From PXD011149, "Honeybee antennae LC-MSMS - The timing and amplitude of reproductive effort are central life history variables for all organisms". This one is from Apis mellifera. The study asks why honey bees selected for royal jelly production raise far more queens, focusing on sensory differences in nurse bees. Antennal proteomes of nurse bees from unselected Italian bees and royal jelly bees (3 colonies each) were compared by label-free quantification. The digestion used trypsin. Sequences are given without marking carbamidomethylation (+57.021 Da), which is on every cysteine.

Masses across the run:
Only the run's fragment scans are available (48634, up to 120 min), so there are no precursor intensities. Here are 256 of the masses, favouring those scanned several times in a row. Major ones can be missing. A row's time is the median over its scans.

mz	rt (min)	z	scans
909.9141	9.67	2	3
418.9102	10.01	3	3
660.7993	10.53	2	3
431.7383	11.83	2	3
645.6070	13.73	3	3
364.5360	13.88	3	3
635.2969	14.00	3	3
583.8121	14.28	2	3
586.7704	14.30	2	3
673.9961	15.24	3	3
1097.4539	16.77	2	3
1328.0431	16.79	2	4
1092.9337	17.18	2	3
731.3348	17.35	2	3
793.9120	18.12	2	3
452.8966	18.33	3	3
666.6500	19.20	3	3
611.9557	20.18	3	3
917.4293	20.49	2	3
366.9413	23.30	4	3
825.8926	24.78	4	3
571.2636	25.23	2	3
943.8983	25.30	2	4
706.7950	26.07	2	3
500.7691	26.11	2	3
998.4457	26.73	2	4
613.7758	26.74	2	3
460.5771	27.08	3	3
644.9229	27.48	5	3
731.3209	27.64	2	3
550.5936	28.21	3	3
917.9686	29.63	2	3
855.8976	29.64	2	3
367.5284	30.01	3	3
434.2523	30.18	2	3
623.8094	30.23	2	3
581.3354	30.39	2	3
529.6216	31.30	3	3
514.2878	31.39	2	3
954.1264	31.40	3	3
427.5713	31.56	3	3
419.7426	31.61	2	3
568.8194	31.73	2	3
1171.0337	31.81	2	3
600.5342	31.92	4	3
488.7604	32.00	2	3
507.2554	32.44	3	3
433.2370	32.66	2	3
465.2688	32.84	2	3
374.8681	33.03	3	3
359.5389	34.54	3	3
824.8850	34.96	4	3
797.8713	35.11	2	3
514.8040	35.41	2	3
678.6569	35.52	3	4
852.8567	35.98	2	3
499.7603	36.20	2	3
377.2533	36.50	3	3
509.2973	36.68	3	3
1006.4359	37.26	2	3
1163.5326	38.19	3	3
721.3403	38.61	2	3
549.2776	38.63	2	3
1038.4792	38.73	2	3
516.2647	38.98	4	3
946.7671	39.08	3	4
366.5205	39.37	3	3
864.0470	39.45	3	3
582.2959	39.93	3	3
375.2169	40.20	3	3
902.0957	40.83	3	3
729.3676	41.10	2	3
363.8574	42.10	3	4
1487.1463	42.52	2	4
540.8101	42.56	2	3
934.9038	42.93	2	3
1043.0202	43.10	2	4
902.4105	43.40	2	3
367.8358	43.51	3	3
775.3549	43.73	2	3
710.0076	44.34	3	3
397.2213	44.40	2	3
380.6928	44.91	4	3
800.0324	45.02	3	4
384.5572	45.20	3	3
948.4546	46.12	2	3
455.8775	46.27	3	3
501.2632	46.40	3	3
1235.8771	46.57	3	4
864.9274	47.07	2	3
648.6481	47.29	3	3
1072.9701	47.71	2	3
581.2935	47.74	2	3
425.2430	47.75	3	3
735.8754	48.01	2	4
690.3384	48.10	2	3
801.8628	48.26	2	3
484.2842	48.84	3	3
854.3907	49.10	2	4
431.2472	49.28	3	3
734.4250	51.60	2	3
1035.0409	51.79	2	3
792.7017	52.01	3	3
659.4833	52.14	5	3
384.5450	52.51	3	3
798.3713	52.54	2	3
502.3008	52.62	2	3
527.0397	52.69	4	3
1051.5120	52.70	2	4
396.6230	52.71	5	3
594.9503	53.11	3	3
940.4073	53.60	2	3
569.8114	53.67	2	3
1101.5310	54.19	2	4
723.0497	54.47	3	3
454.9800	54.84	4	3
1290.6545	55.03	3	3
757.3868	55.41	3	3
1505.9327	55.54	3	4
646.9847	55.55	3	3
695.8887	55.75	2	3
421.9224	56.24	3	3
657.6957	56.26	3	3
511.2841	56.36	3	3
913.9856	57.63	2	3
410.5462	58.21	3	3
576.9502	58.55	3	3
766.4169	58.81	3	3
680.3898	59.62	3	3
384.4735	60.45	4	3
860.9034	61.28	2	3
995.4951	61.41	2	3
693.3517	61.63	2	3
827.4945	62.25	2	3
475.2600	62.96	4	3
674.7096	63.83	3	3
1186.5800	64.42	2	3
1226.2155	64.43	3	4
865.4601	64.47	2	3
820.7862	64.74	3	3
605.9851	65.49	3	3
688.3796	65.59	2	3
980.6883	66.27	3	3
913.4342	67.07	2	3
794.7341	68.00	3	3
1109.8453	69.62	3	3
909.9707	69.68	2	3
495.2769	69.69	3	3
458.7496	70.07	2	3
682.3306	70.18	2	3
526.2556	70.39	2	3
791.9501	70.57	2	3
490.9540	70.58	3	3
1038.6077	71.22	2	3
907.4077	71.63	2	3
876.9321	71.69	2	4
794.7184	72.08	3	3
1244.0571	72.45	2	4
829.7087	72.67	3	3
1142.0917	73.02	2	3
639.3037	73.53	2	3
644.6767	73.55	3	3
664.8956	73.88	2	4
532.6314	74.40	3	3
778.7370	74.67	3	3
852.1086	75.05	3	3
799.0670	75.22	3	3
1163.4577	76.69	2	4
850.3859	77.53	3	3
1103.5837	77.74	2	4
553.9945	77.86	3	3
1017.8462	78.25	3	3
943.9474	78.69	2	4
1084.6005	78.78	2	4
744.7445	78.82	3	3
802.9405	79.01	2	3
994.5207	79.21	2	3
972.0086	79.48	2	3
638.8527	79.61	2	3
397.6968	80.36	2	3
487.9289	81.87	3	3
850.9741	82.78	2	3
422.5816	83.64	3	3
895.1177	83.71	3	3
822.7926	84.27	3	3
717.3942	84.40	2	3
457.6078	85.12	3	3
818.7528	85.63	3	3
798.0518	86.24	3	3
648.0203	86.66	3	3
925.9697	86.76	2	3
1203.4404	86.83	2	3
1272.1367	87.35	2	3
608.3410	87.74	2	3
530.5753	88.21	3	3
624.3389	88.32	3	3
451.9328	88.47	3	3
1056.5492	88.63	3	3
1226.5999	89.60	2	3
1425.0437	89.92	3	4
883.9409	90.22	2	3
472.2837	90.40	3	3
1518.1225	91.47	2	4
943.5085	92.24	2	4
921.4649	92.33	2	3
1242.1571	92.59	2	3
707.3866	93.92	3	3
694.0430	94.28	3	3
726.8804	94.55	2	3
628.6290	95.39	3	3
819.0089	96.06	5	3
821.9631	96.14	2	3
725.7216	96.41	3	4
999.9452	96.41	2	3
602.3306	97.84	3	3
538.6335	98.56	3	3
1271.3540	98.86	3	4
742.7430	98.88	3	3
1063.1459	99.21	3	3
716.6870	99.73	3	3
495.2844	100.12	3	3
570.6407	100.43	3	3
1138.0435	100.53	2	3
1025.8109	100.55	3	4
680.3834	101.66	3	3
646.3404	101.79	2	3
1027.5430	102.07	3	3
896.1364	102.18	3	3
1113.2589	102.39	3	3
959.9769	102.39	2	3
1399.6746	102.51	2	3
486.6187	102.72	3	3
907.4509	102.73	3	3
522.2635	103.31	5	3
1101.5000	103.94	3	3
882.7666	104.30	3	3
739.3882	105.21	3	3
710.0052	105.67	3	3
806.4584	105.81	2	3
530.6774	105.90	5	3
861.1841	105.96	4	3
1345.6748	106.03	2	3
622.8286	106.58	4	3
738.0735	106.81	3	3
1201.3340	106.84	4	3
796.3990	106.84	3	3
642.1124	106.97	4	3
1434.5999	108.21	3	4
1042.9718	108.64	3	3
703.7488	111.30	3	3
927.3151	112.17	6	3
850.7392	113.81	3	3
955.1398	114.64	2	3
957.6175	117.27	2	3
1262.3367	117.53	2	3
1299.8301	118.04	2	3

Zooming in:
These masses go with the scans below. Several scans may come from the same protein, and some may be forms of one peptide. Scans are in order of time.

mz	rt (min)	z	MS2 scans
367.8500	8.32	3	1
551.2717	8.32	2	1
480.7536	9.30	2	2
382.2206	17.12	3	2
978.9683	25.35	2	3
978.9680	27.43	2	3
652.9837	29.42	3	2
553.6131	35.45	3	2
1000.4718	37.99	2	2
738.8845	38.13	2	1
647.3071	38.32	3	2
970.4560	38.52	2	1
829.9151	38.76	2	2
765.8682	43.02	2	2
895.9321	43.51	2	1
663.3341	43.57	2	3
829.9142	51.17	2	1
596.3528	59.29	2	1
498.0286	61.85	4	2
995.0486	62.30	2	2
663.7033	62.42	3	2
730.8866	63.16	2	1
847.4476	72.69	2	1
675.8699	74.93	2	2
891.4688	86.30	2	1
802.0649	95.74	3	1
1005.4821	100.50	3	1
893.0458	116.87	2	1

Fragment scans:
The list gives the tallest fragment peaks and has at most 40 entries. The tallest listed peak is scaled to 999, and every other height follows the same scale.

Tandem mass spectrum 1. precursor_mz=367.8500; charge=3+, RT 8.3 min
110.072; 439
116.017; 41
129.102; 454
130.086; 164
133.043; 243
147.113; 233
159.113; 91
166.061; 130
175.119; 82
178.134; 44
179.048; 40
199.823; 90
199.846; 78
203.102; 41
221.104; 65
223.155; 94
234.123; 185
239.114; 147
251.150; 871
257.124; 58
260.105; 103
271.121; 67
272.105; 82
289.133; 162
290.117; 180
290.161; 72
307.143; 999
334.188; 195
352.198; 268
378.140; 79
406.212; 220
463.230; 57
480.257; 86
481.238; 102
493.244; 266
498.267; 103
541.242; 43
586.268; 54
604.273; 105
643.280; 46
Marked peaks: 307.143 [y(2)] | 251.150 [b(2)] | 129.102 [y(1)-H2O] | 110.072 [immonium H] | 352.198 [b(3)] | 493.244 [y(4)] | 133.043 [immonium C(cam)] | 147.113 [y(1)] | 406.212 [y(3)] | 334.188 [b(3)-H2O] | 290.117 [y(2)-NH3] | 130.086 [y(1)-NH3] | 289.133 [y(2)-H2O] | 239.114 [internal HT] | 604.273 [y(5)-NH3] | 260.105 [internal VC] | 481.238 [b(4)] | 223.155 [a(2)] | 221.104 [internal HT-H2O] | 463.230 [b(4)-H2O]
Assignment: LHTEQSVCK (prob. 0.99)

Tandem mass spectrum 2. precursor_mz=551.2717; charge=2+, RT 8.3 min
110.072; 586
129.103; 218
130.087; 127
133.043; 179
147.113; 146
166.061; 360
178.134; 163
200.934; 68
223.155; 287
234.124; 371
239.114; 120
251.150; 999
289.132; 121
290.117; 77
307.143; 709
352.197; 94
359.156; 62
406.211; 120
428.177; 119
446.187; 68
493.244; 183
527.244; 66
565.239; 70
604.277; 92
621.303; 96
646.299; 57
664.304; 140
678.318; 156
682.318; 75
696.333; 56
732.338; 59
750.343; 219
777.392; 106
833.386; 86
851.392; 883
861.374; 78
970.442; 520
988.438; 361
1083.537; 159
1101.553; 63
The same neutral mass as scan 1, in a different charge state and at about the same time. The peaks in common include that scan's b(2), b(3), y(1), y(2), y(3) and y(4).
Marked peaks: 251.150 [b(2)] | 851.392 [y(7)] | 307.143 [y(2)] | 110.072 [immonium H] | 970.442 [y(8)-H2O] | 223.155 [a(2)] | 750.343 [y(6)] | 129.103 [y(1)-H2O] | 493.244 [y(4)] | 133.043 [immonium C(cam)] | 678.318 [b(6)-H2O] | 147.113 [y(1)] | 130.087 [y(1)-NH3] | 289.132 [y(2)-H2O] | 406.211 [y(3)] | 239.114 [internal HT] | 777.392 [b(7)-H2O] | 621.303 [y(5)] | 352.197 [b(3)] | 604.277 [y(5)-NH3] | 833.386 [y(7)-H2O] | 290.117 [y(2)-NH3] | 446.187 [internal TEQS] | 359.156 [internal TEQ] | 732.338 [y(6)-H2O] | 696.333 [b(6)]
Assignment: LHTEQSVCK (prob. 0.99)

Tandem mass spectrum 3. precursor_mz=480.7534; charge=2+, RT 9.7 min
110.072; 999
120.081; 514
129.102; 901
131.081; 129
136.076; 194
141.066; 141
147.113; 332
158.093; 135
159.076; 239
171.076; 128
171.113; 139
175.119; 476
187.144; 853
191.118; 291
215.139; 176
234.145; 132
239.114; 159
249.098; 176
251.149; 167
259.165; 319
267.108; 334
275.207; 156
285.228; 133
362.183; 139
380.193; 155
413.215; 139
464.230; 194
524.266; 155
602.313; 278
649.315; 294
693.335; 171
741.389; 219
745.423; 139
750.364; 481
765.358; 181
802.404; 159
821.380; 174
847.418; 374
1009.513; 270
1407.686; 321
Marked peaks: 129.102 [y(1)-H2O] | 750.364 [y(7)] | 847.418 [y(8)] | 147.113 [y(1)] | 649.315 [y(6)] | 234.145 [y(2)]
Assignment: LPTSNDVSK (prob. 0.90)

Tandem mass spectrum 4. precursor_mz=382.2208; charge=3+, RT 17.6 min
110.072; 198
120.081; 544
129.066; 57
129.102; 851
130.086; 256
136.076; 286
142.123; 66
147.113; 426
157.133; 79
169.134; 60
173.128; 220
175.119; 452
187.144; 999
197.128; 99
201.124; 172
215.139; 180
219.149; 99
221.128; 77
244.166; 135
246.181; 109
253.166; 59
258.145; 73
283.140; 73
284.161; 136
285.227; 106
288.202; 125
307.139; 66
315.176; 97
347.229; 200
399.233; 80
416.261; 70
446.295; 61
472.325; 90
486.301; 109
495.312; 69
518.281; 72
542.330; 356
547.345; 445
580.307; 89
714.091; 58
Marked peaks: 129.102 [y(1)-H2O] | 120.081 [immonium F] | 147.113 [y(1)] | 542.330 [y(5)] | 130.086 [y(1)-NH3] | 283.140 [internal PQG]
Assignment: NNVFKPQGIK (prob. 0.60); another sequence or form (prob. 0.40)

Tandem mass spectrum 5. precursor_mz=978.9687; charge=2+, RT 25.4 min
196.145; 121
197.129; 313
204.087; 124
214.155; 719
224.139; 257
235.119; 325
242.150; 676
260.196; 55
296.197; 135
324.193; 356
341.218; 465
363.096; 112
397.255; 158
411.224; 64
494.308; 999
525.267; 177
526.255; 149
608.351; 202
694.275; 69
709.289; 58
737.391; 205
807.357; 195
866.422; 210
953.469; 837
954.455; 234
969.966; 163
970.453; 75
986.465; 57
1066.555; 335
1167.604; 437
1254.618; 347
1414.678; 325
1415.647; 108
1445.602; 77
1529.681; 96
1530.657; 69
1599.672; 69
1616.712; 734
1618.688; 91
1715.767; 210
Marked peaks: 494.308 [y(4)] | 953.469 [y(8)] | 1616.712 [y(14)] | 214.155 [a(2)] | 242.150 [b(2)] | 341.218 [b(3)] | 1167.604 [y(10)] | 324.193 [b(3)-NH3] | 1254.618 [y(11)] | 1066.555 [y(9)] | 235.119 [internal PH] | 1414.678 [y(12)] | 224.139 [b(2)-H2O] | 1715.767 [y(15)] | 866.422 [y(7)] | 737.391 [y(6)] | 608.351 [y(5)] | 525.267 [b(5)-H2O] | 969.966 [parent-H2O^2] | 397.255 [y(3)] | 526.255 [b(5)-NH3] | 363.096 [internal SDC] | 1529.681 [y(13)] | 1445.602 [b(13)-H2O] | 970.453 [parent-NH3^2] | 1599.672 [y(14)-NH3] | 411.224 [b(4)-NH3] | 986.465 [b(9)-H2O] | 260.196 [y(2)]
Assignment: QLVSDCSTISEENPHLK (prob. 0.99)

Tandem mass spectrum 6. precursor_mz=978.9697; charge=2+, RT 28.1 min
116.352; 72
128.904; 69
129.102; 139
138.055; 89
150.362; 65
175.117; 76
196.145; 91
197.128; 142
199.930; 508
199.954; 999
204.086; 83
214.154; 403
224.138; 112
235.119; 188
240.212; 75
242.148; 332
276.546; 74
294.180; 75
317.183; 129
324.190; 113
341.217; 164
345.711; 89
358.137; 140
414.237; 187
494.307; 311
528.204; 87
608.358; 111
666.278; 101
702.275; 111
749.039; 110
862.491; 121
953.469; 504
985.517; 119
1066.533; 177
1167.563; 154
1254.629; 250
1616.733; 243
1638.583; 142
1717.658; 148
Same precursor as scan 5, but 3 min later. The peaks in common include scan 5's b(2), b(3), y(4), y(5), y(8), y(9), y(11) and y(14).
Marked peaks: 953.469 [y(8)] | 214.154 [a(2)] | 242.148 [b(2)] | 494.307 [y(4)] | 1254.629 [y(11)] | 1616.733 [y(14)] | 1066.533 [y(9)] | 341.217 [b(3)] | 129.102 [y(1)-H2O] | 324.190 [b(3)-NH3] | 224.138 [b(2)-H2O] | 608.358 [y(5)]
Assignment: QLVSDCSTISEENPHLK (prob. 0.90)

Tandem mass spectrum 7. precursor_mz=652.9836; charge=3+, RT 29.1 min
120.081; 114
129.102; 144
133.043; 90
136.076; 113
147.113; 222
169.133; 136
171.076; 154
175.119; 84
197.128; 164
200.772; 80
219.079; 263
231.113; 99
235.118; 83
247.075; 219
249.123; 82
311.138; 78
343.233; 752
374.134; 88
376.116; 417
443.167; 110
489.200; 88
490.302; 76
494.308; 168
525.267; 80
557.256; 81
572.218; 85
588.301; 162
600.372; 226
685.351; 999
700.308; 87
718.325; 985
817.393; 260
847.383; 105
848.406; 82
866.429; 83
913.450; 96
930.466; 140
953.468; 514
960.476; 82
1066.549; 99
Same neutral mass as scan 6, in a different charge state. Recurring here: that scan's y(4), y(8) and y(9).
Marked peaks: 953.468 [y(8)] | 147.113 [y(1)] | 494.308 [y(4)] | 129.102 [y(1)-H2O] | 1066.549 [y(9)] | 133.043 [immonium C(cam)] | 866.429 [y(7)] | 525.267 [b(5)-H2O]
Assignment: QLVSDCSTISEENPHLK (prob. 0.90)

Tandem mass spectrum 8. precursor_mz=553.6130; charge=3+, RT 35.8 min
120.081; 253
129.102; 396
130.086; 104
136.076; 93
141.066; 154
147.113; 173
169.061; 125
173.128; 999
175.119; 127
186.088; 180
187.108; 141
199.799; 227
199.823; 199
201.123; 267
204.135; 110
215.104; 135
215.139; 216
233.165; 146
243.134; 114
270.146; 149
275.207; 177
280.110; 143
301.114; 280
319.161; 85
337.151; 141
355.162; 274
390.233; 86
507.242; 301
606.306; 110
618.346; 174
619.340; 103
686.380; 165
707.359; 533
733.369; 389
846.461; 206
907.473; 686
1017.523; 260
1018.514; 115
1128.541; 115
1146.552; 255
Marked peaks: 129.102 [y(1)-H2O] | 733.369 [y(6)] | 301.114 [b(3)] | 1017.523 [y(9)] | 1146.552 [y(10)] | 846.461 [y(7)] | 186.088 [b(2)] | 275.207 [y(2)] | 618.346 [y(5)] | 147.113 [y(1)] | 187.108 [y(3)-NH3^2] | 169.061 [b(2)-NH3] | 1128.541 [y(10)-H2O] | 130.086 [y(1)-NH3] | 390.233 [y(3)]
Assignment: ANDVIEGNIDVEDKK (prob. 0.99)

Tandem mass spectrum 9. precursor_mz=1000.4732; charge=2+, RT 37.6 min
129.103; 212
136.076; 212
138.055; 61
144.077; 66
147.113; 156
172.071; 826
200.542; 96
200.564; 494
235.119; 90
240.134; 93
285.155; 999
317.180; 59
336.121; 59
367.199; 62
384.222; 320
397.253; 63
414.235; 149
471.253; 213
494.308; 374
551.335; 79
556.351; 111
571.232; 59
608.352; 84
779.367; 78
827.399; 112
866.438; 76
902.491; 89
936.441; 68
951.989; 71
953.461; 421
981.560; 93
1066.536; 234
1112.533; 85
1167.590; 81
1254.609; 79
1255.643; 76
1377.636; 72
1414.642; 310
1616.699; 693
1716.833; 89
Compared with scan 7, the neutral mass is about 43.00 Da heavier. Shared peaks include that scan's y(1), y(4), y(7), y(8) and y(9).
Marked peaks: 285.155 [b(2)] | 172.071 [b(1)] | 1616.699 [y(14)] | 953.461 [y(8)] | 494.308 [y(4)] | 384.222 [b(3)] | 1414.642 [y(12)] | 1066.536 [y(9)] | 471.253 [b(4)] | 129.103 [y(1)-H2O] | 147.113 [y(1)] | 235.119 [internal PH] | 608.352 [y(5)] | 1167.590 [y(10)] | 1254.609 [y(11)] | 866.438 [y(7)] | 936.441 [y(8)-NH3] | 144.077 [a(1)] | 397.253 [y(3)] | 367.199 [b(3)-NH3]
Assignment: [+43.0058]-QLVSDCSTISEENPHLK (prob. 0.90)

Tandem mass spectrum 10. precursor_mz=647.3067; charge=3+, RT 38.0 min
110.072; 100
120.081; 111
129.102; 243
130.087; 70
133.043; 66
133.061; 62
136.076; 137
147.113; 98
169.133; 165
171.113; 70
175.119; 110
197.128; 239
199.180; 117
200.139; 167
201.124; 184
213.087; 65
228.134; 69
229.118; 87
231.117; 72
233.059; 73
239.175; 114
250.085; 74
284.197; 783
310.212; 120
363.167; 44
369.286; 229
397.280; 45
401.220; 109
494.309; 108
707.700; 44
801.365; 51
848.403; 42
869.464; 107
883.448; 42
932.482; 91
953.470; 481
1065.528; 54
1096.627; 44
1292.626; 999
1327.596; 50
Relative to scan 7, the neutral mass is about 17.03 Da lighter. Recurring here: that scan's y(1), y(4) and y(8).
Marked peaks: 953.470 [y(8)] | 129.102 [y(1)-H2O] | 197.128 [a(2)] | 494.309 [y(4)] | 110.072 [immonium H] | 147.113 [y(1)] | 130.087 [y(1)-NH3] | 133.043 [immonium C(cam)]
Assignment: [-17.0265]-QLVSDCSTISEENPHLK (prob. 0.60); another sequence or form (prob. 0.40)

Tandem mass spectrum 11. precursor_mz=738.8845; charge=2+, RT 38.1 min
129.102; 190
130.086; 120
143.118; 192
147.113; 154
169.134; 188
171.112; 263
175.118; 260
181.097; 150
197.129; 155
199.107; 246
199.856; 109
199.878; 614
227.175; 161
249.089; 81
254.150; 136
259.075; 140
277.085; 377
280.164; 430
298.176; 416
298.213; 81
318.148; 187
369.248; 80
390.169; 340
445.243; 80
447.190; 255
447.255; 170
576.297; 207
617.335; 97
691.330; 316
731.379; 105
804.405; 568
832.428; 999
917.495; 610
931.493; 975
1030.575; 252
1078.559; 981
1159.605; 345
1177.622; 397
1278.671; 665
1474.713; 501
Marked peaks: 917.495 [y(8)] | 804.405 [y(7)] | 390.169 [internal M[+15.9949]EL] | 691.330 [y(6)] | 171.112 [b(2)] | 447.190 [b(4)] | 1030.575 [y(9)] | 576.297 [y(5)] | 143.118 [a(2)] | 129.102 [y(1)-H2O] | 318.148 [b(3)] | 447.255 [y(4)] | 147.113 [y(1)] | 254.150 [b(3)-CH4SO] | 130.086 [y(1)-NH3]
Assignment: AVM[+15.9949]ELLIDENSVK (prob. 0.99)
Likely co-fragmented peptide: VPTVFVTNSGNALR [z=2] - 175.118 [y(1)] | 197.129 [b(2)] | 298.176 [b(3)] | 617.335 [y(6)] | 731.379 [y(7)] | 832.428 [y(8)] | 931.493 [y(9)] | 1078.559 [y(10)] | 1177.622 [y(11)] | 1278.671 [y(12)]

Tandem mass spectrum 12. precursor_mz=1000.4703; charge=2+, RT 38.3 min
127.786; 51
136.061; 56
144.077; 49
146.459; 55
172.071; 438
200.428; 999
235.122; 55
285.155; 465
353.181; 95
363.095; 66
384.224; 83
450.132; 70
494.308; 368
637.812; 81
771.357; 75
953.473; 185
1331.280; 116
Marked peaks: 285.155 [b(2)] | 172.071 [b(1)] | 494.308 [y(4)] | 953.473 [y(8)] | 384.224 [b(3)] | 450.132 [internal SDCS] | 363.095 [internal SDC] | 144.077 [a(1)]
Assignment: [+43.0058]-QLVSDCSTISEENPHLK (prob. 0.40); another sequence or form (prob. 0.60)

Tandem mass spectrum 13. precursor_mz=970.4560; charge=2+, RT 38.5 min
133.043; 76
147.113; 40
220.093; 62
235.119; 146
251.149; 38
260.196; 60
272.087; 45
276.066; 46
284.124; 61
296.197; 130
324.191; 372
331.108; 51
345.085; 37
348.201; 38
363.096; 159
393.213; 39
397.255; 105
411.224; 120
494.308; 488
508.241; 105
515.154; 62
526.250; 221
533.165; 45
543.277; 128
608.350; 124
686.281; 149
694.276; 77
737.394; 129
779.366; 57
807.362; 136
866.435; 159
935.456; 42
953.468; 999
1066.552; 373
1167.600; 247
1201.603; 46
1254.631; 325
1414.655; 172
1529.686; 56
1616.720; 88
Against scan 5, the neutral mass is about 17.03 Da lighter. The peaks in common include scan 5's y(7), y(8), y(9), y(10), y(11), y(12), y(13) and y(14). Moved by the same mass: scan 5's b(3) to 324.191.
Marked peaks: 953.468 [y(8)] | 494.308 [y(4)] | 1066.552 [y(9)] | 324.191 [b(3)] | 1254.631 [y(11)] | 1167.600 [y(10)] | 526.250 [b(5)] | 1414.655 [y(12)] | 866.435 [y(7)] | 363.096 [internal SDC] | 686.281 [b(6)] | 235.119 [internal PH] | 296.197 [a(3)] | 737.394 [y(6)] | 608.350 [y(5)] | 411.224 [b(4)] | 508.241 [b(5)-H2O] | 397.255 [y(3)] | 1616.720 [y(14)] | 133.043 [immonium C(cam)] | 260.196 [y(2)] | 1529.686 [y(13)] | 276.066 [internal DC] | 935.456 [y(8)-H2O] | 147.113 [y(1)] | 393.213 [b(4)-H2O] | 348.201 [internal PHL] | 251.149 [internal HL] | 345.085 [internal SDC-H2O]
Assignment: [-17.0265]-QLVSDCSTISEENPHLK (prob. 0.99)

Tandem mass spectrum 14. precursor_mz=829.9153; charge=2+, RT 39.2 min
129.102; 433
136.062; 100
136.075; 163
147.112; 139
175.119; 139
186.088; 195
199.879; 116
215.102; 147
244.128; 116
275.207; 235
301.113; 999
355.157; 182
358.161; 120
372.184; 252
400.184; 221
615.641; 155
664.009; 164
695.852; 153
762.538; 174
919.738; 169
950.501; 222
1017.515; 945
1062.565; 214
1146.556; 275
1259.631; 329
The same neutral mass as scan 8, at another charge, but 3 min later. The peaks in common include that scan's b(2), b(3), y(1), y(2), y(9) and y(10).
Marked peaks: 301.113 [b(3)] | 1017.515 [y(9)] | 129.102 [y(1)-H2O] | 1259.631 [y(11)] | 1146.556 [y(10)] | 372.184 [a(4)] | 275.207 [y(2)] | 400.184 [b(4)] | 186.088 [b(2)] | 215.102 [internal DV] | 147.112 [y(1)] | 244.128 [internal DK]
Assignment: ANDVIEGNIDVEDKK (prob. 0.99)

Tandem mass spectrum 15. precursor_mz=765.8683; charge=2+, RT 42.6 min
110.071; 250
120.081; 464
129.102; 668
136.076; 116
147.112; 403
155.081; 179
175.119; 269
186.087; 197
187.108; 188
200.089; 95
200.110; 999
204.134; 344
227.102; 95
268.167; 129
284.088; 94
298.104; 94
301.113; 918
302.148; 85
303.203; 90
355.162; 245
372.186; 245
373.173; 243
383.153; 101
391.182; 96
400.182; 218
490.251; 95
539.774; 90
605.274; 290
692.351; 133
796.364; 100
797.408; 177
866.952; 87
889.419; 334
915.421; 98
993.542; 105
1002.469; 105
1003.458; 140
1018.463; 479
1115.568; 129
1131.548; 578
Against scan 14, the neutral mass is about 128.09 Da lighter. Recurring here: that scan's b(2), b(3), b(4) and y(1). Shifted by that mass: scan 14's y(9) to 889.419 (y(8) here), y(10) to 1018.463 (y(9) here), y(11) to 1131.548 (y(10) here).
Marked peaks: 301.113 [b(3)] | 129.102 [y(1)-H2O] | 1131.548 [y(10)] | 1018.463 [y(9)] | 147.112 [y(1)] | 889.419 [y(8)] | 605.274 [y(5)] | 372.186 [a(4)] | 373.173 [y(3)-H2O] | 400.182 [b(4)] | 186.087 [b(2)] | 383.153 [b(4)-NH3] | 391.182 [y(3)] | 490.251 [y(4)] | 284.088 [b(3)-NH3]
Assignment: ANDVIEGNIDVEDK (prob. 0.99)

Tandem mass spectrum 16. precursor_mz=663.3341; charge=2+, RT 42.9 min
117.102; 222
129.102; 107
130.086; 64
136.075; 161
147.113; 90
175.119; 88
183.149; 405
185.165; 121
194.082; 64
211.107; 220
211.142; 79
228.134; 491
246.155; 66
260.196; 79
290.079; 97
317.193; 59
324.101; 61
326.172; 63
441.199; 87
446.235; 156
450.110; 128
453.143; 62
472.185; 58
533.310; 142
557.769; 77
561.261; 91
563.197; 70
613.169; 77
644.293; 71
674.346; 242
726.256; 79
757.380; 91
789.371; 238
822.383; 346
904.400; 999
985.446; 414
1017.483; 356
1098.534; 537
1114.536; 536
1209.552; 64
Marked peaks: 1098.534 [y(8)] | 228.134 [b(2)] | 985.446 [y(7)] | 822.383 [y(6)] | 211.107 [b(2)-NH3] | 136.075 [immonium Y] | 533.310 [y(4)] | 450.110 [internal CEC] | 129.102 [y(1)-H2O] | 147.113 [y(1)] | 260.196 [y(2)] | 613.169 [internal YCEC] | 563.197 [internal CECI] | 1209.552 [y(9)-NH3] | 130.086 [y(1)-NH3] | 453.143 [internal YCE]
Assignment: VQLYCECILK (prob. 0.99)
Likely co-fragmented peptide: IVPIDDLDEAAR [z=2] - 175.119 [y(1)] | 246.155 [y(2)] | 317.193 [y(3)] | 446.235 [y(4)] | 561.261 [y(5)] | 674.346 [y(6)] | 789.371 [y(7)] | 904.400 [y(8)] | 1017.483 [y(9)] | 1114.536 [y(10)]

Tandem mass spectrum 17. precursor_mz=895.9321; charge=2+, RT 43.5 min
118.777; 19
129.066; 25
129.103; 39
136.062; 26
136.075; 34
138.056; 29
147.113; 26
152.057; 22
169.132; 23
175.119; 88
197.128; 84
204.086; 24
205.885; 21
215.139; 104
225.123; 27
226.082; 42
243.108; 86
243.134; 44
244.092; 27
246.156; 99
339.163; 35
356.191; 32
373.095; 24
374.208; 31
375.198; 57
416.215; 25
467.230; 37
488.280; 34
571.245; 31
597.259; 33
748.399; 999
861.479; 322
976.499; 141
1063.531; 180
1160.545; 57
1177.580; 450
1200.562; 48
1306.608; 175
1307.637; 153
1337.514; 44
Marked peaks: 748.399 [y(6)] | 1177.580 [y(10)] | 861.479 [y(7)] | 1063.531 [y(9)] | 1306.608 [y(11)] | 976.499 [y(8)] | 215.139 [a(2)] | 246.156 [y(2)] | 175.119 [y(1)] | 243.108 [internal NQ] | 1160.545 [y(10)-NH3] | 375.198 [y(3)] | 243.134 [b(2)] | 226.082 [internal EN-H2O] | 467.230 [b(4)-H2O] | 339.163 [b(3)-H2O] | 488.280 [y(4)] | 136.075 [immonium Y] | 597.259 [b(5)-NH3] | 356.191 [internal INQ] | 374.208 [internal IPY] | 225.123 [b(2)-H2O] | 244.092 [internal EN]
Assignment: EINQENSDIPYLEAR (prob. 0.99)

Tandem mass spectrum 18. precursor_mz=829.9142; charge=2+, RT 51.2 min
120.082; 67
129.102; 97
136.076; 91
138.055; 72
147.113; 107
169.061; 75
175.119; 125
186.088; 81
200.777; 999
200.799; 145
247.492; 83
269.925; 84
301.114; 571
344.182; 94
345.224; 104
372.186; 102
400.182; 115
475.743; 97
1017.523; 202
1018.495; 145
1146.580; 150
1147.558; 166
Same precursor as scan 14, but 12 min later. Shared peaks include that scan's b(2), b(3), b(4), y(1) and y(9).
Marked peaks: 301.114 [b(3)] | 1017.523 [y(9)] | 400.182 [b(4)] | 147.113 [y(1)] | 372.186 [a(4)] | 129.102 [y(1)-H2O] | 186.088 [b(2)] | 169.061 [b(2)-NH3]
Assignment: ANDVIEGNIDVEDKK (prob. 0.90)

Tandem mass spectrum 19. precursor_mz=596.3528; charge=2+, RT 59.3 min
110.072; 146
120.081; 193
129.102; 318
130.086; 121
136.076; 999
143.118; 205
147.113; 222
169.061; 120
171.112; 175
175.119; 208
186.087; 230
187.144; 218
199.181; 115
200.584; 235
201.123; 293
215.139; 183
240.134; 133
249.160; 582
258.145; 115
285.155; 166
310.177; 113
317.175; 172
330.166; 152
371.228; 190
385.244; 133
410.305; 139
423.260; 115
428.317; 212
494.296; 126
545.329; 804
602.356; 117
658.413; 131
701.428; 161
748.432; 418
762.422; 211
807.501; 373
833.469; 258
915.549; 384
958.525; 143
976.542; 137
Marked peaks: 136.076 [immonium Y] | 545.329 [y(5)] | 249.160 [a(2)] | 915.549 [y(9)] | 129.102 [y(1)-H2O] | 147.113 [y(1)] | 371.228 [internal LGSL] | 240.134 [internal LGS-H2O] | 658.413 [y(6)] | 130.086 [y(1)-NH3] | 258.145 [internal LGS]
Assignment: YLGSLIPSITK (prob. 0.90)

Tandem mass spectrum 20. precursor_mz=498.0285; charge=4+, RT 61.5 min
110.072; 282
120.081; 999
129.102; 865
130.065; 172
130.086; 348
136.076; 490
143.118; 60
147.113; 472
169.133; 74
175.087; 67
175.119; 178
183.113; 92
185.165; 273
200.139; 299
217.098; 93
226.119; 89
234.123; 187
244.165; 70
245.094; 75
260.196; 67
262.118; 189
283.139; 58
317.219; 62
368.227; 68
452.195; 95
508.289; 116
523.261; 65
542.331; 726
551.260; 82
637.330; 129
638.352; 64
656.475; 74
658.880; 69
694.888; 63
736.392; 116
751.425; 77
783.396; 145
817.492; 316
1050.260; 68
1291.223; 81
Marked peaks: 120.081 [immonium F] | 129.102 [y(1)-H2O] | 542.331 [y(5)] | 147.113 [y(1)] | 130.086 [y(1)-NH3] | 817.492 [y(7)] | 262.118 [b(2)] | 234.123 [a(2)] | 226.119 [internal PQ] | 245.094 [b(2)-NH3] | 260.196 [y(2)] | 317.219 [y(3)] | 283.139 [internal PQG]
Assignment: NFNILDKNNVFKPQGIK (prob. 0.90)

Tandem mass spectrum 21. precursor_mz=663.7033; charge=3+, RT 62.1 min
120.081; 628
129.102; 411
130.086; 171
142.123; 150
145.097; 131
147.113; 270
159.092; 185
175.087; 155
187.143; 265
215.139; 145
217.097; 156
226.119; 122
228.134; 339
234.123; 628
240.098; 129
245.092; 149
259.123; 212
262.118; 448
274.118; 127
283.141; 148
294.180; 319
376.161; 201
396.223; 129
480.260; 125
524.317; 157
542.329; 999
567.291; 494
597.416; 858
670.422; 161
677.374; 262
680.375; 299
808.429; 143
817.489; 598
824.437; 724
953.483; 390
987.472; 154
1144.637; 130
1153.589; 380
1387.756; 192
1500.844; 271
Same neutral mass as scan 20, in a different charge state. Shared peaks include scan 20's b(2), y(1), y(5) and y(7).
Marked peaks: 542.329 [y(5)] | 120.081 [immonium F] | 234.123 [a(2)] | 817.489 [y(7)] | 262.118 [b(2)] | 129.102 [y(1)-H2O] | 228.134 [internal NI] | 1500.844 [y(13)] | 147.113 [y(1)] | 376.161 [b(3)] | 1387.756 [y(12)] | 130.086 [y(1)-NH3] | 670.422 [y(6)] | 245.092 [b(2)-NH3] | 283.141 [internal PQG] | 1144.637 [y(10)] | 396.223 [internal PQGI] | 226.119 [internal PQ]
Assignment: NFNILDKNNVFKPQGIK (prob. 0.99)
Likely co-fragmented peptide: ITLNHTMNEQQISWFK [z=3] - 215.139 [b(2)] | 294.180 [y(2)] | 480.260 [y(3)] | 567.291 [y(4)] | 680.375 [b(6)] | 808.429 [y(6)]

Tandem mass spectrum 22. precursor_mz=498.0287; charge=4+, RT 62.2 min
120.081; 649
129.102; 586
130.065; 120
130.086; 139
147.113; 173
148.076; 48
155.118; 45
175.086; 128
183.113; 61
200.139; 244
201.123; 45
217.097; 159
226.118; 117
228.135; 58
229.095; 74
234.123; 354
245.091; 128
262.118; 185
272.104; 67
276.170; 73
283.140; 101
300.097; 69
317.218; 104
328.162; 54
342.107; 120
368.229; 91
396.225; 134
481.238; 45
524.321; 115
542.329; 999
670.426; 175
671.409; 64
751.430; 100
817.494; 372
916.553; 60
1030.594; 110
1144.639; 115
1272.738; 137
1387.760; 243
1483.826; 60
The same precursor as scan 20. Recurring here: that scan's b(2), y(1), y(3), y(5) and y(7).
Marked peaks: 542.329 [y(5)] | 120.081 [immonium F] | 129.102 [y(1)-H2O] | 817.494 [y(7)] | 234.123 [a(2)] | 200.139 [internal NI-CO] | 1387.760 [y(12)] | 262.118 [b(2)] | 670.426 [y(6)] | 147.113 [y(1)] | 130.086 [y(1)-NH3] | 1272.738 [y(11)] | 396.225 [internal PQGI] | 245.091 [b(2)-NH3] | 226.118 [internal PQ] | 1144.639 [y(10)] | 1030.594 [y(9)] | 317.218 [y(3)] | 283.140 [internal PQG] | 229.095 [internal NN] | 276.170 [internal FK] | 916.553 [y(8)] | 1483.826 [y(13)-NH3] | 228.135 [internal NI] | 328.162 [internal NNV]
Assignment: NFNILDKNNVFKPQGIK (prob. 0.99)

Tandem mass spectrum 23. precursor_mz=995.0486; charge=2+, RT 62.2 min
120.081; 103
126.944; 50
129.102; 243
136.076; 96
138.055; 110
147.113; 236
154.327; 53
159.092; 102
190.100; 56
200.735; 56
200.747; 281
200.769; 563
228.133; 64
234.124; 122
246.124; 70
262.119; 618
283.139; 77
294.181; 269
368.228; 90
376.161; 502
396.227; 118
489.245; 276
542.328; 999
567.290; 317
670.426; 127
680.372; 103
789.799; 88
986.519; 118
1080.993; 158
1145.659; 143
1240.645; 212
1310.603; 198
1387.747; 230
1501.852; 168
Same neutral mass as scan 20, at another charge. Recurring here: scan 20's b(2), y(1) and y(5).
Marked peaks: 542.328 [y(5)] | 262.119 [b(2)] | 376.161 [b(3)] | 489.245 [b(4)] | 129.102 [y(1)-H2O] | 147.113 [y(1)] | 1387.747 [y(12)] | 670.426 [y(6)] | 234.124 [a(2)] | 396.227 [internal PQGI] | 986.519 [parent-NH3^2] | 120.081 [immonium F] | 283.139 [internal PQG] | 228.133 [internal NI]
Assignment: NFNILDKNNVFKPQGIK (prob. 0.90)

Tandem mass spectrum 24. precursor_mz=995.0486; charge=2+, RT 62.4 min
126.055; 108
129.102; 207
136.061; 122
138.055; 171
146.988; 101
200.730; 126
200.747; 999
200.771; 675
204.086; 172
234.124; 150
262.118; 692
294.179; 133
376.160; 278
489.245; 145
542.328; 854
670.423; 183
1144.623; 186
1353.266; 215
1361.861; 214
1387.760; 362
Same precursor as scan 23 and at about the same time. Recurring here: that scan's b(2), b(3), b(4), y(5), y(6) and y(12).
Marked peaks: 542.328 [y(5)] | 262.118 [b(2)] | 1387.760 [y(12)] | 376.160 [b(3)] | 129.102 [y(1)-H2O] | 670.423 [y(6)] | 234.124 [a(2)] | 489.245 [b(4)]
Assignment: NFNILDKNNVFKPQGIK (prob. 0.90)

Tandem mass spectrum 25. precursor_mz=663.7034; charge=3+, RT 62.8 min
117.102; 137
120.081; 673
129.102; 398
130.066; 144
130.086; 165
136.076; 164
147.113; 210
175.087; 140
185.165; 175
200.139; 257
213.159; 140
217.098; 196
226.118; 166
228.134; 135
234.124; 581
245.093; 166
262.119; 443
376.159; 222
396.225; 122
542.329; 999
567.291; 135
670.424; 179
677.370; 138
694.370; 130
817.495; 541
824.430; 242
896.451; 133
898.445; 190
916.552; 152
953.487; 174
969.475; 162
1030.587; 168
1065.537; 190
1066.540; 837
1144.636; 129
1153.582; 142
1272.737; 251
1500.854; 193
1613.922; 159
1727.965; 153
Same precursor as scan 21. Shared peaks include that scan's b(2), b(3), y(1), y(5), y(6), y(7), y(10) and y(13).
Marked peaks: 542.329 [y(5)] | 120.081 [immonium F] | 234.124 [a(2)] | 817.495 [y(7)] | 262.119 [b(2)] | 129.102 [y(1)-H2O] | 200.139 [internal NI-CO] | 1272.737 [y(11)] | 376.159 [b(3)] | 147.113 [y(1)] | 1500.854 [y(13)] | 670.424 [y(6)] | 1030.587 [y(9)] | 226.118 [internal PQ] | 245.093 [b(2)-NH3] | 130.086 [y(1)-NH3] | 1613.922 [y(14)] | 1727.965 [y(15)] | 916.552 [y(8)] | 228.134 [internal NI] | 1144.636 [y(10)] | 396.225 [internal PQGI]
Assignment: NFNILDKNNVFKPQGIK (prob. 0.99)

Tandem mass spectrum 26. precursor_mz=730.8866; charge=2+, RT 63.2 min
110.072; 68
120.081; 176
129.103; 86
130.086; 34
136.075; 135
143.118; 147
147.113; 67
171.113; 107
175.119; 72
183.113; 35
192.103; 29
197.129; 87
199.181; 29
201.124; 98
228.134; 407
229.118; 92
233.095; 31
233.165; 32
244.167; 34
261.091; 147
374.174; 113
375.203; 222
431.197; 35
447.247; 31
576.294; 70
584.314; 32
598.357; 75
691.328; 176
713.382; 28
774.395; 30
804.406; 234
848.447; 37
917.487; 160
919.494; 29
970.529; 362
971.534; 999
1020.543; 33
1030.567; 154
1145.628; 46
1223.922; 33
Relative to scan 11, the neutral mass is about 16.00 Da lighter. The peaks in common include that scan's b(2), y(1), y(5), y(6), y(7), y(8) and y(9). Shifted by that mass: scan 11's b(4) to 431.197.
Marked peaks: 804.406 [y(7)] | 691.328 [y(6)] | 917.487 [y(8)] | 1030.567 [y(9)] | 143.118 [a(2)] | 374.174 [internal MEL] | 171.113 [b(2)] | 129.103 [y(1)-H2O] | 576.294 [y(5)] | 147.113 [y(1)] | 431.197 [b(4)] | 130.086 [y(1)-NH3]
Assignment: AVMELLIDENSVK (prob. 0.99)

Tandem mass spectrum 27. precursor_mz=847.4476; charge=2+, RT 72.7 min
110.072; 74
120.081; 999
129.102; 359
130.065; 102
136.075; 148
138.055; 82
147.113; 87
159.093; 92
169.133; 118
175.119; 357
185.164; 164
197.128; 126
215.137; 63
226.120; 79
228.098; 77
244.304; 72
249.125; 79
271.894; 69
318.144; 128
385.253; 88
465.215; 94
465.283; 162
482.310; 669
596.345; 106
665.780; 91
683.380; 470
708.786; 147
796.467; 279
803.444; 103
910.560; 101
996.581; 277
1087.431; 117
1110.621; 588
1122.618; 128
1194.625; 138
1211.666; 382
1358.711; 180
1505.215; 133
Marked peaks: 120.081 [immonium F] | 482.310 [y(4)] | 1110.621 [y(10)] | 683.380 [y(6)] | 1211.666 [y(11)] | 175.119 [y(1)] | 796.467 [y(7)] | 996.581 [y(9)] | 465.283 [y(4)-NH3] | 1194.625 [y(11)-NH3] | 318.144 [b(3)-H2O] | 596.345 [y(5)] | 465.215 [b(4)-H2O] | 385.253 [y(3)]
Assignment: TSFFTNSLISNPPLR (prob. 0.99)

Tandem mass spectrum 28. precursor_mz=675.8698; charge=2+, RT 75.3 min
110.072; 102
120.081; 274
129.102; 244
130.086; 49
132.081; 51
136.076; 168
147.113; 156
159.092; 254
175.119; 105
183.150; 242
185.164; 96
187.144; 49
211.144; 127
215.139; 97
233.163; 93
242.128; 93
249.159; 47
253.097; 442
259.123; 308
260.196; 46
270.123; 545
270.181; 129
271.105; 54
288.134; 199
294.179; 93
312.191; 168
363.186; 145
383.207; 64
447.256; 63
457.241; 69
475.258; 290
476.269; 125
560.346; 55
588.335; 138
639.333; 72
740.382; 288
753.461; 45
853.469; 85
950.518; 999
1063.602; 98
Marked peaks: 950.518 [y(8)] | 270.123 [b(2)-H2O] | 475.258 [internal PITY] | 740.382 [y(6)] | 159.092 [immonium W] | 129.102 [y(1)-H2O] | 183.150 [internal IP-CO] | 288.134 [b(2)] | 312.191 [internal TIP] | 136.076 [immonium Y] | 147.113 [y(1)] | 363.186 [y(3)] | 588.335 [internal PITYI] | 211.144 [internal IP] | 476.269 [y(4)] | 1063.602 [y(9)] | 215.139 [internal TI] | 294.179 [internal TIP-H2O] | 853.469 [y(7)] | 639.333 [y(5)] | 383.207 [b(3)-H2O] | 130.086 [y(1)-NH3] | 187.144 [internal TI-CO]
Assignment: WTIPITYITDK (prob. 0.99)

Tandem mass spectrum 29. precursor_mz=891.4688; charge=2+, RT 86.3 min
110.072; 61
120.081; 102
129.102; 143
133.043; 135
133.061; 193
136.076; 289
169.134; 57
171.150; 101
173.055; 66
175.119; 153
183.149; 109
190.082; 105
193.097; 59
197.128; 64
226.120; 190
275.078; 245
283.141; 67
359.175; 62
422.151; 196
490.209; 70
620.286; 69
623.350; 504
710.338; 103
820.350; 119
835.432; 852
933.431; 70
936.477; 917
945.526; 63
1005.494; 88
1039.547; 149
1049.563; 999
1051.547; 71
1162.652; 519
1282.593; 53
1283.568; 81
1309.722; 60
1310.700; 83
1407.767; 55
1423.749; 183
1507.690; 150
Marked peaks: 1049.563 [y(9)] | 936.477 [y(8)] | 835.432 [y(7)] | 1162.652 [y(10)] | 623.350 [y(5)] | 275.078 [internal CN] | 422.151 [internal CNF] | 1423.749 [y(12)] | 175.119 [y(1)] | 133.043 [immonium C(cam)] | 120.081 [immonium F] | 171.150 [a(2)] | 620.286 [b(5)] | 359.175 [b(3)] | 1309.722 [y(11)]
Assignment: VVCNFLLTPDITFSR (prob. 0.99)

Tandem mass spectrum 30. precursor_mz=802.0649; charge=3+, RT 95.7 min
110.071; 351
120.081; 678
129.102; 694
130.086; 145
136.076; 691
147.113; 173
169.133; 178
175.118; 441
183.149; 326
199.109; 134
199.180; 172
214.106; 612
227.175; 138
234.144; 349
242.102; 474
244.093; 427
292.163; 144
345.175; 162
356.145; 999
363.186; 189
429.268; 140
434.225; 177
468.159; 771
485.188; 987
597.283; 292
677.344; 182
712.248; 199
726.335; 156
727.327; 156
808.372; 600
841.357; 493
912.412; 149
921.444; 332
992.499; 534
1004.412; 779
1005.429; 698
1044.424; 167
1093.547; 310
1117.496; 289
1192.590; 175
Marked peaks: 808.372 [y(6)] | 992.499 [y(8)] | 175.118 [y(1)] | 921.444 [y(7)] | 1093.547 [y(9)] | 677.344 [y(5)] | 199.180 [a(2)] | 227.175 [b(2)]
Assignment: ILEESSPDNLNVTAIMNTWTR (prob. 0.90)

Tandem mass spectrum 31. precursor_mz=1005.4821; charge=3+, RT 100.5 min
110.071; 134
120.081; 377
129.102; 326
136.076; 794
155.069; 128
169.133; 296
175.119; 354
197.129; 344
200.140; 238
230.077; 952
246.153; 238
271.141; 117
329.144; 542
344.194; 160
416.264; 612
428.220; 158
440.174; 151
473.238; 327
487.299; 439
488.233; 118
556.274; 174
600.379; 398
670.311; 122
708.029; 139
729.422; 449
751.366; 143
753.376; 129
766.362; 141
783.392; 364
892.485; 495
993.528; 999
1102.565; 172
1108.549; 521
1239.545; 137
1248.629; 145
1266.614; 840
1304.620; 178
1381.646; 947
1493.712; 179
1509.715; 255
Marked peaks: 993.528 [y(9)] | 230.077 [b(2)] | 1381.646 [y(13)] | 1266.614 [y(12)] | 136.076 [immonium Y] | 416.264 [y(4)] | 329.144 [b(3)] | 1108.549 [y(10)] | 892.485 [y(8)] | 729.422 [y(7)] | 487.299 [y(5)] | 600.379 [y(6)] | 120.081 [immonium F] | 783.392 [b(8)] | 175.119 [y(1)] | 197.129 [internal PV] | 473.238 [internal PVFE] | 169.133 [internal PV-CO] | 1509.715 [y(14)] | 246.153 [y(2)] | 556.274 [b(6)] | 344.194 [internal PVF] | 440.174 [b(5)-NH3] | 1248.629 [y(12)-H2O] | 766.362 [b(8)-NH3] | 670.311 [b(7)] | 271.141 [internal GVN]
Assignment: DNVAGVNLPVFESYQDGTDTYELAGLAR (prob. 0.99)

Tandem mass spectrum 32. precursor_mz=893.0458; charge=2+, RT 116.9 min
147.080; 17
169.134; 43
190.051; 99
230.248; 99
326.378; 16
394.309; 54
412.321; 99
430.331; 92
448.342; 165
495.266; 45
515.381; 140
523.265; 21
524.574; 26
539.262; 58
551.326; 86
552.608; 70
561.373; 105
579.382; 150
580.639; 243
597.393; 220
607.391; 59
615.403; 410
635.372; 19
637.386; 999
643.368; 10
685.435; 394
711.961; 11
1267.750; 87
Marked peaks: 685.435 [y(5)]
Assignment: SNLLFKPKATLQRLR (prob. 0.55); another sequence or form (prob. 0.45)

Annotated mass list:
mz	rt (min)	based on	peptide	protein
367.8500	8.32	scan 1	LHTEQSVCK	Obp14
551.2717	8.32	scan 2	LHTEQSVCK	Obp14
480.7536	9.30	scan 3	LPTSNDVSK	RANBP2-like and GRIP domain-containing protein 5/6 isoform X1 (A0A7M7LNT8)
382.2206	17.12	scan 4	NNVFKPQGIK (uncertain)	Obp14, if the peptide is right
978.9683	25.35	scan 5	QLVSDCSTISEENPHLK	Obp14
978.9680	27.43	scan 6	QLVSDCSTISEENPHLK	Obp14
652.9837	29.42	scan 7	QLVSDCSTISEENPHLK	Obp14
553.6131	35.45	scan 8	ANDVIEGNIDVEDKK	Obp14
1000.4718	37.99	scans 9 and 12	[+43.0058]-QLVSDCSTISEENPHLK	Obp14
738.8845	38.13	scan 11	AVM[+15.9949]ELLIDENSVK	Obp14
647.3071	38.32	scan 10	[-17.0265]-QLVSDCSTISEENPHLK (uncertain)	Obp14, if the peptide is right
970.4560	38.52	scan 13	[-17.0265]-QLVSDCSTISEENPHLK	Obp14
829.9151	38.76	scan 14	ANDVIEGNIDVEDKK	Obp14
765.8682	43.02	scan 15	ANDVIEGNIDVEDK	Obp14
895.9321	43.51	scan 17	EINQENSDIPYLEAR	RANBP2-like and GRIP domain-containing protein 5/6 isoform X1 (A0A7M7LNT8)
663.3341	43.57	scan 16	VQLYCECILK	Obp14
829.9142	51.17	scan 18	ANDVIEGNIDVEDKK	Obp14
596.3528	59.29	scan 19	YLGSLIPSITK	Aminopeptidase (A0A7M7L4N0)
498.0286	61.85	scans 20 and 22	NFNILDKNNVFKPQGIK	Obp14
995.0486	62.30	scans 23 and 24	NFNILDKNNVFKPQGIK	Obp14
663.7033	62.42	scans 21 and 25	NFNILDKNNVFKPQGIK	Obp14
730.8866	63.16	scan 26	AVMELLIDENSVK	Obp14
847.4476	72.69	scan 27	TSFFTNSLISNPPLR	RANBP2-like and GRIP domain-containing protein 5/6 isoform X1 (A0A7M7LNT8)
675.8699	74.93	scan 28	WTIPITYITDK	Aminopeptidase (A0A7M7L4N0)
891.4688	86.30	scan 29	VVCNFLLTPDITFSR	RANBP2-like and GRIP domain-containing protein 5/6 isoform X1 (A0A7M7LNT8)
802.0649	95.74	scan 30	ILEESSPDNLNVTAIMNTWTR	Aminopeptidase (A0A7M7L4N0)
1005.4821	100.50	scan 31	DNVAGVNLPVFESYQDGTDTYELAGLAR	V-type proton ATPase subunit D 1 (A0A7M7R4Z9)
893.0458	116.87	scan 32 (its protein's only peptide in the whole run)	SNLLFKPKATLQRLR (uncertain)	Nipped-B, if the peptide is right (rests on one peptide)

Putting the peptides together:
- Scans 1, 2, 5, 6, 7, 8, 9, 11, 13, 14, 15, 16, 18, 20, 21, 22, 23, 24, 25 and 26: 7 peptides of Odorant binding protein 14 precursor (Obp14, A0A8U0WQC3). These scans cover residues 26-34 and 44-115 of its 135 residues. Scans 4, 10 and 12 may belong here too.
- Scans 3, 17, 27 and 29: 4 peptides of RANBP2-like and GRIP domain-containing protein 5/6 isoform X1 (LOC726272, A0A7M7LNT8). These scans cover residues 412-426, 611-625, 1813-1821 and 2538-2552 of its 2800 residues.
- Scans 19, 28 and 30: 3 peptides of Aminopeptidase (LOC551518, A0A7M7L4N0). These scans cover residues 522-542, 584-594 and 895-905 of its 965 residues.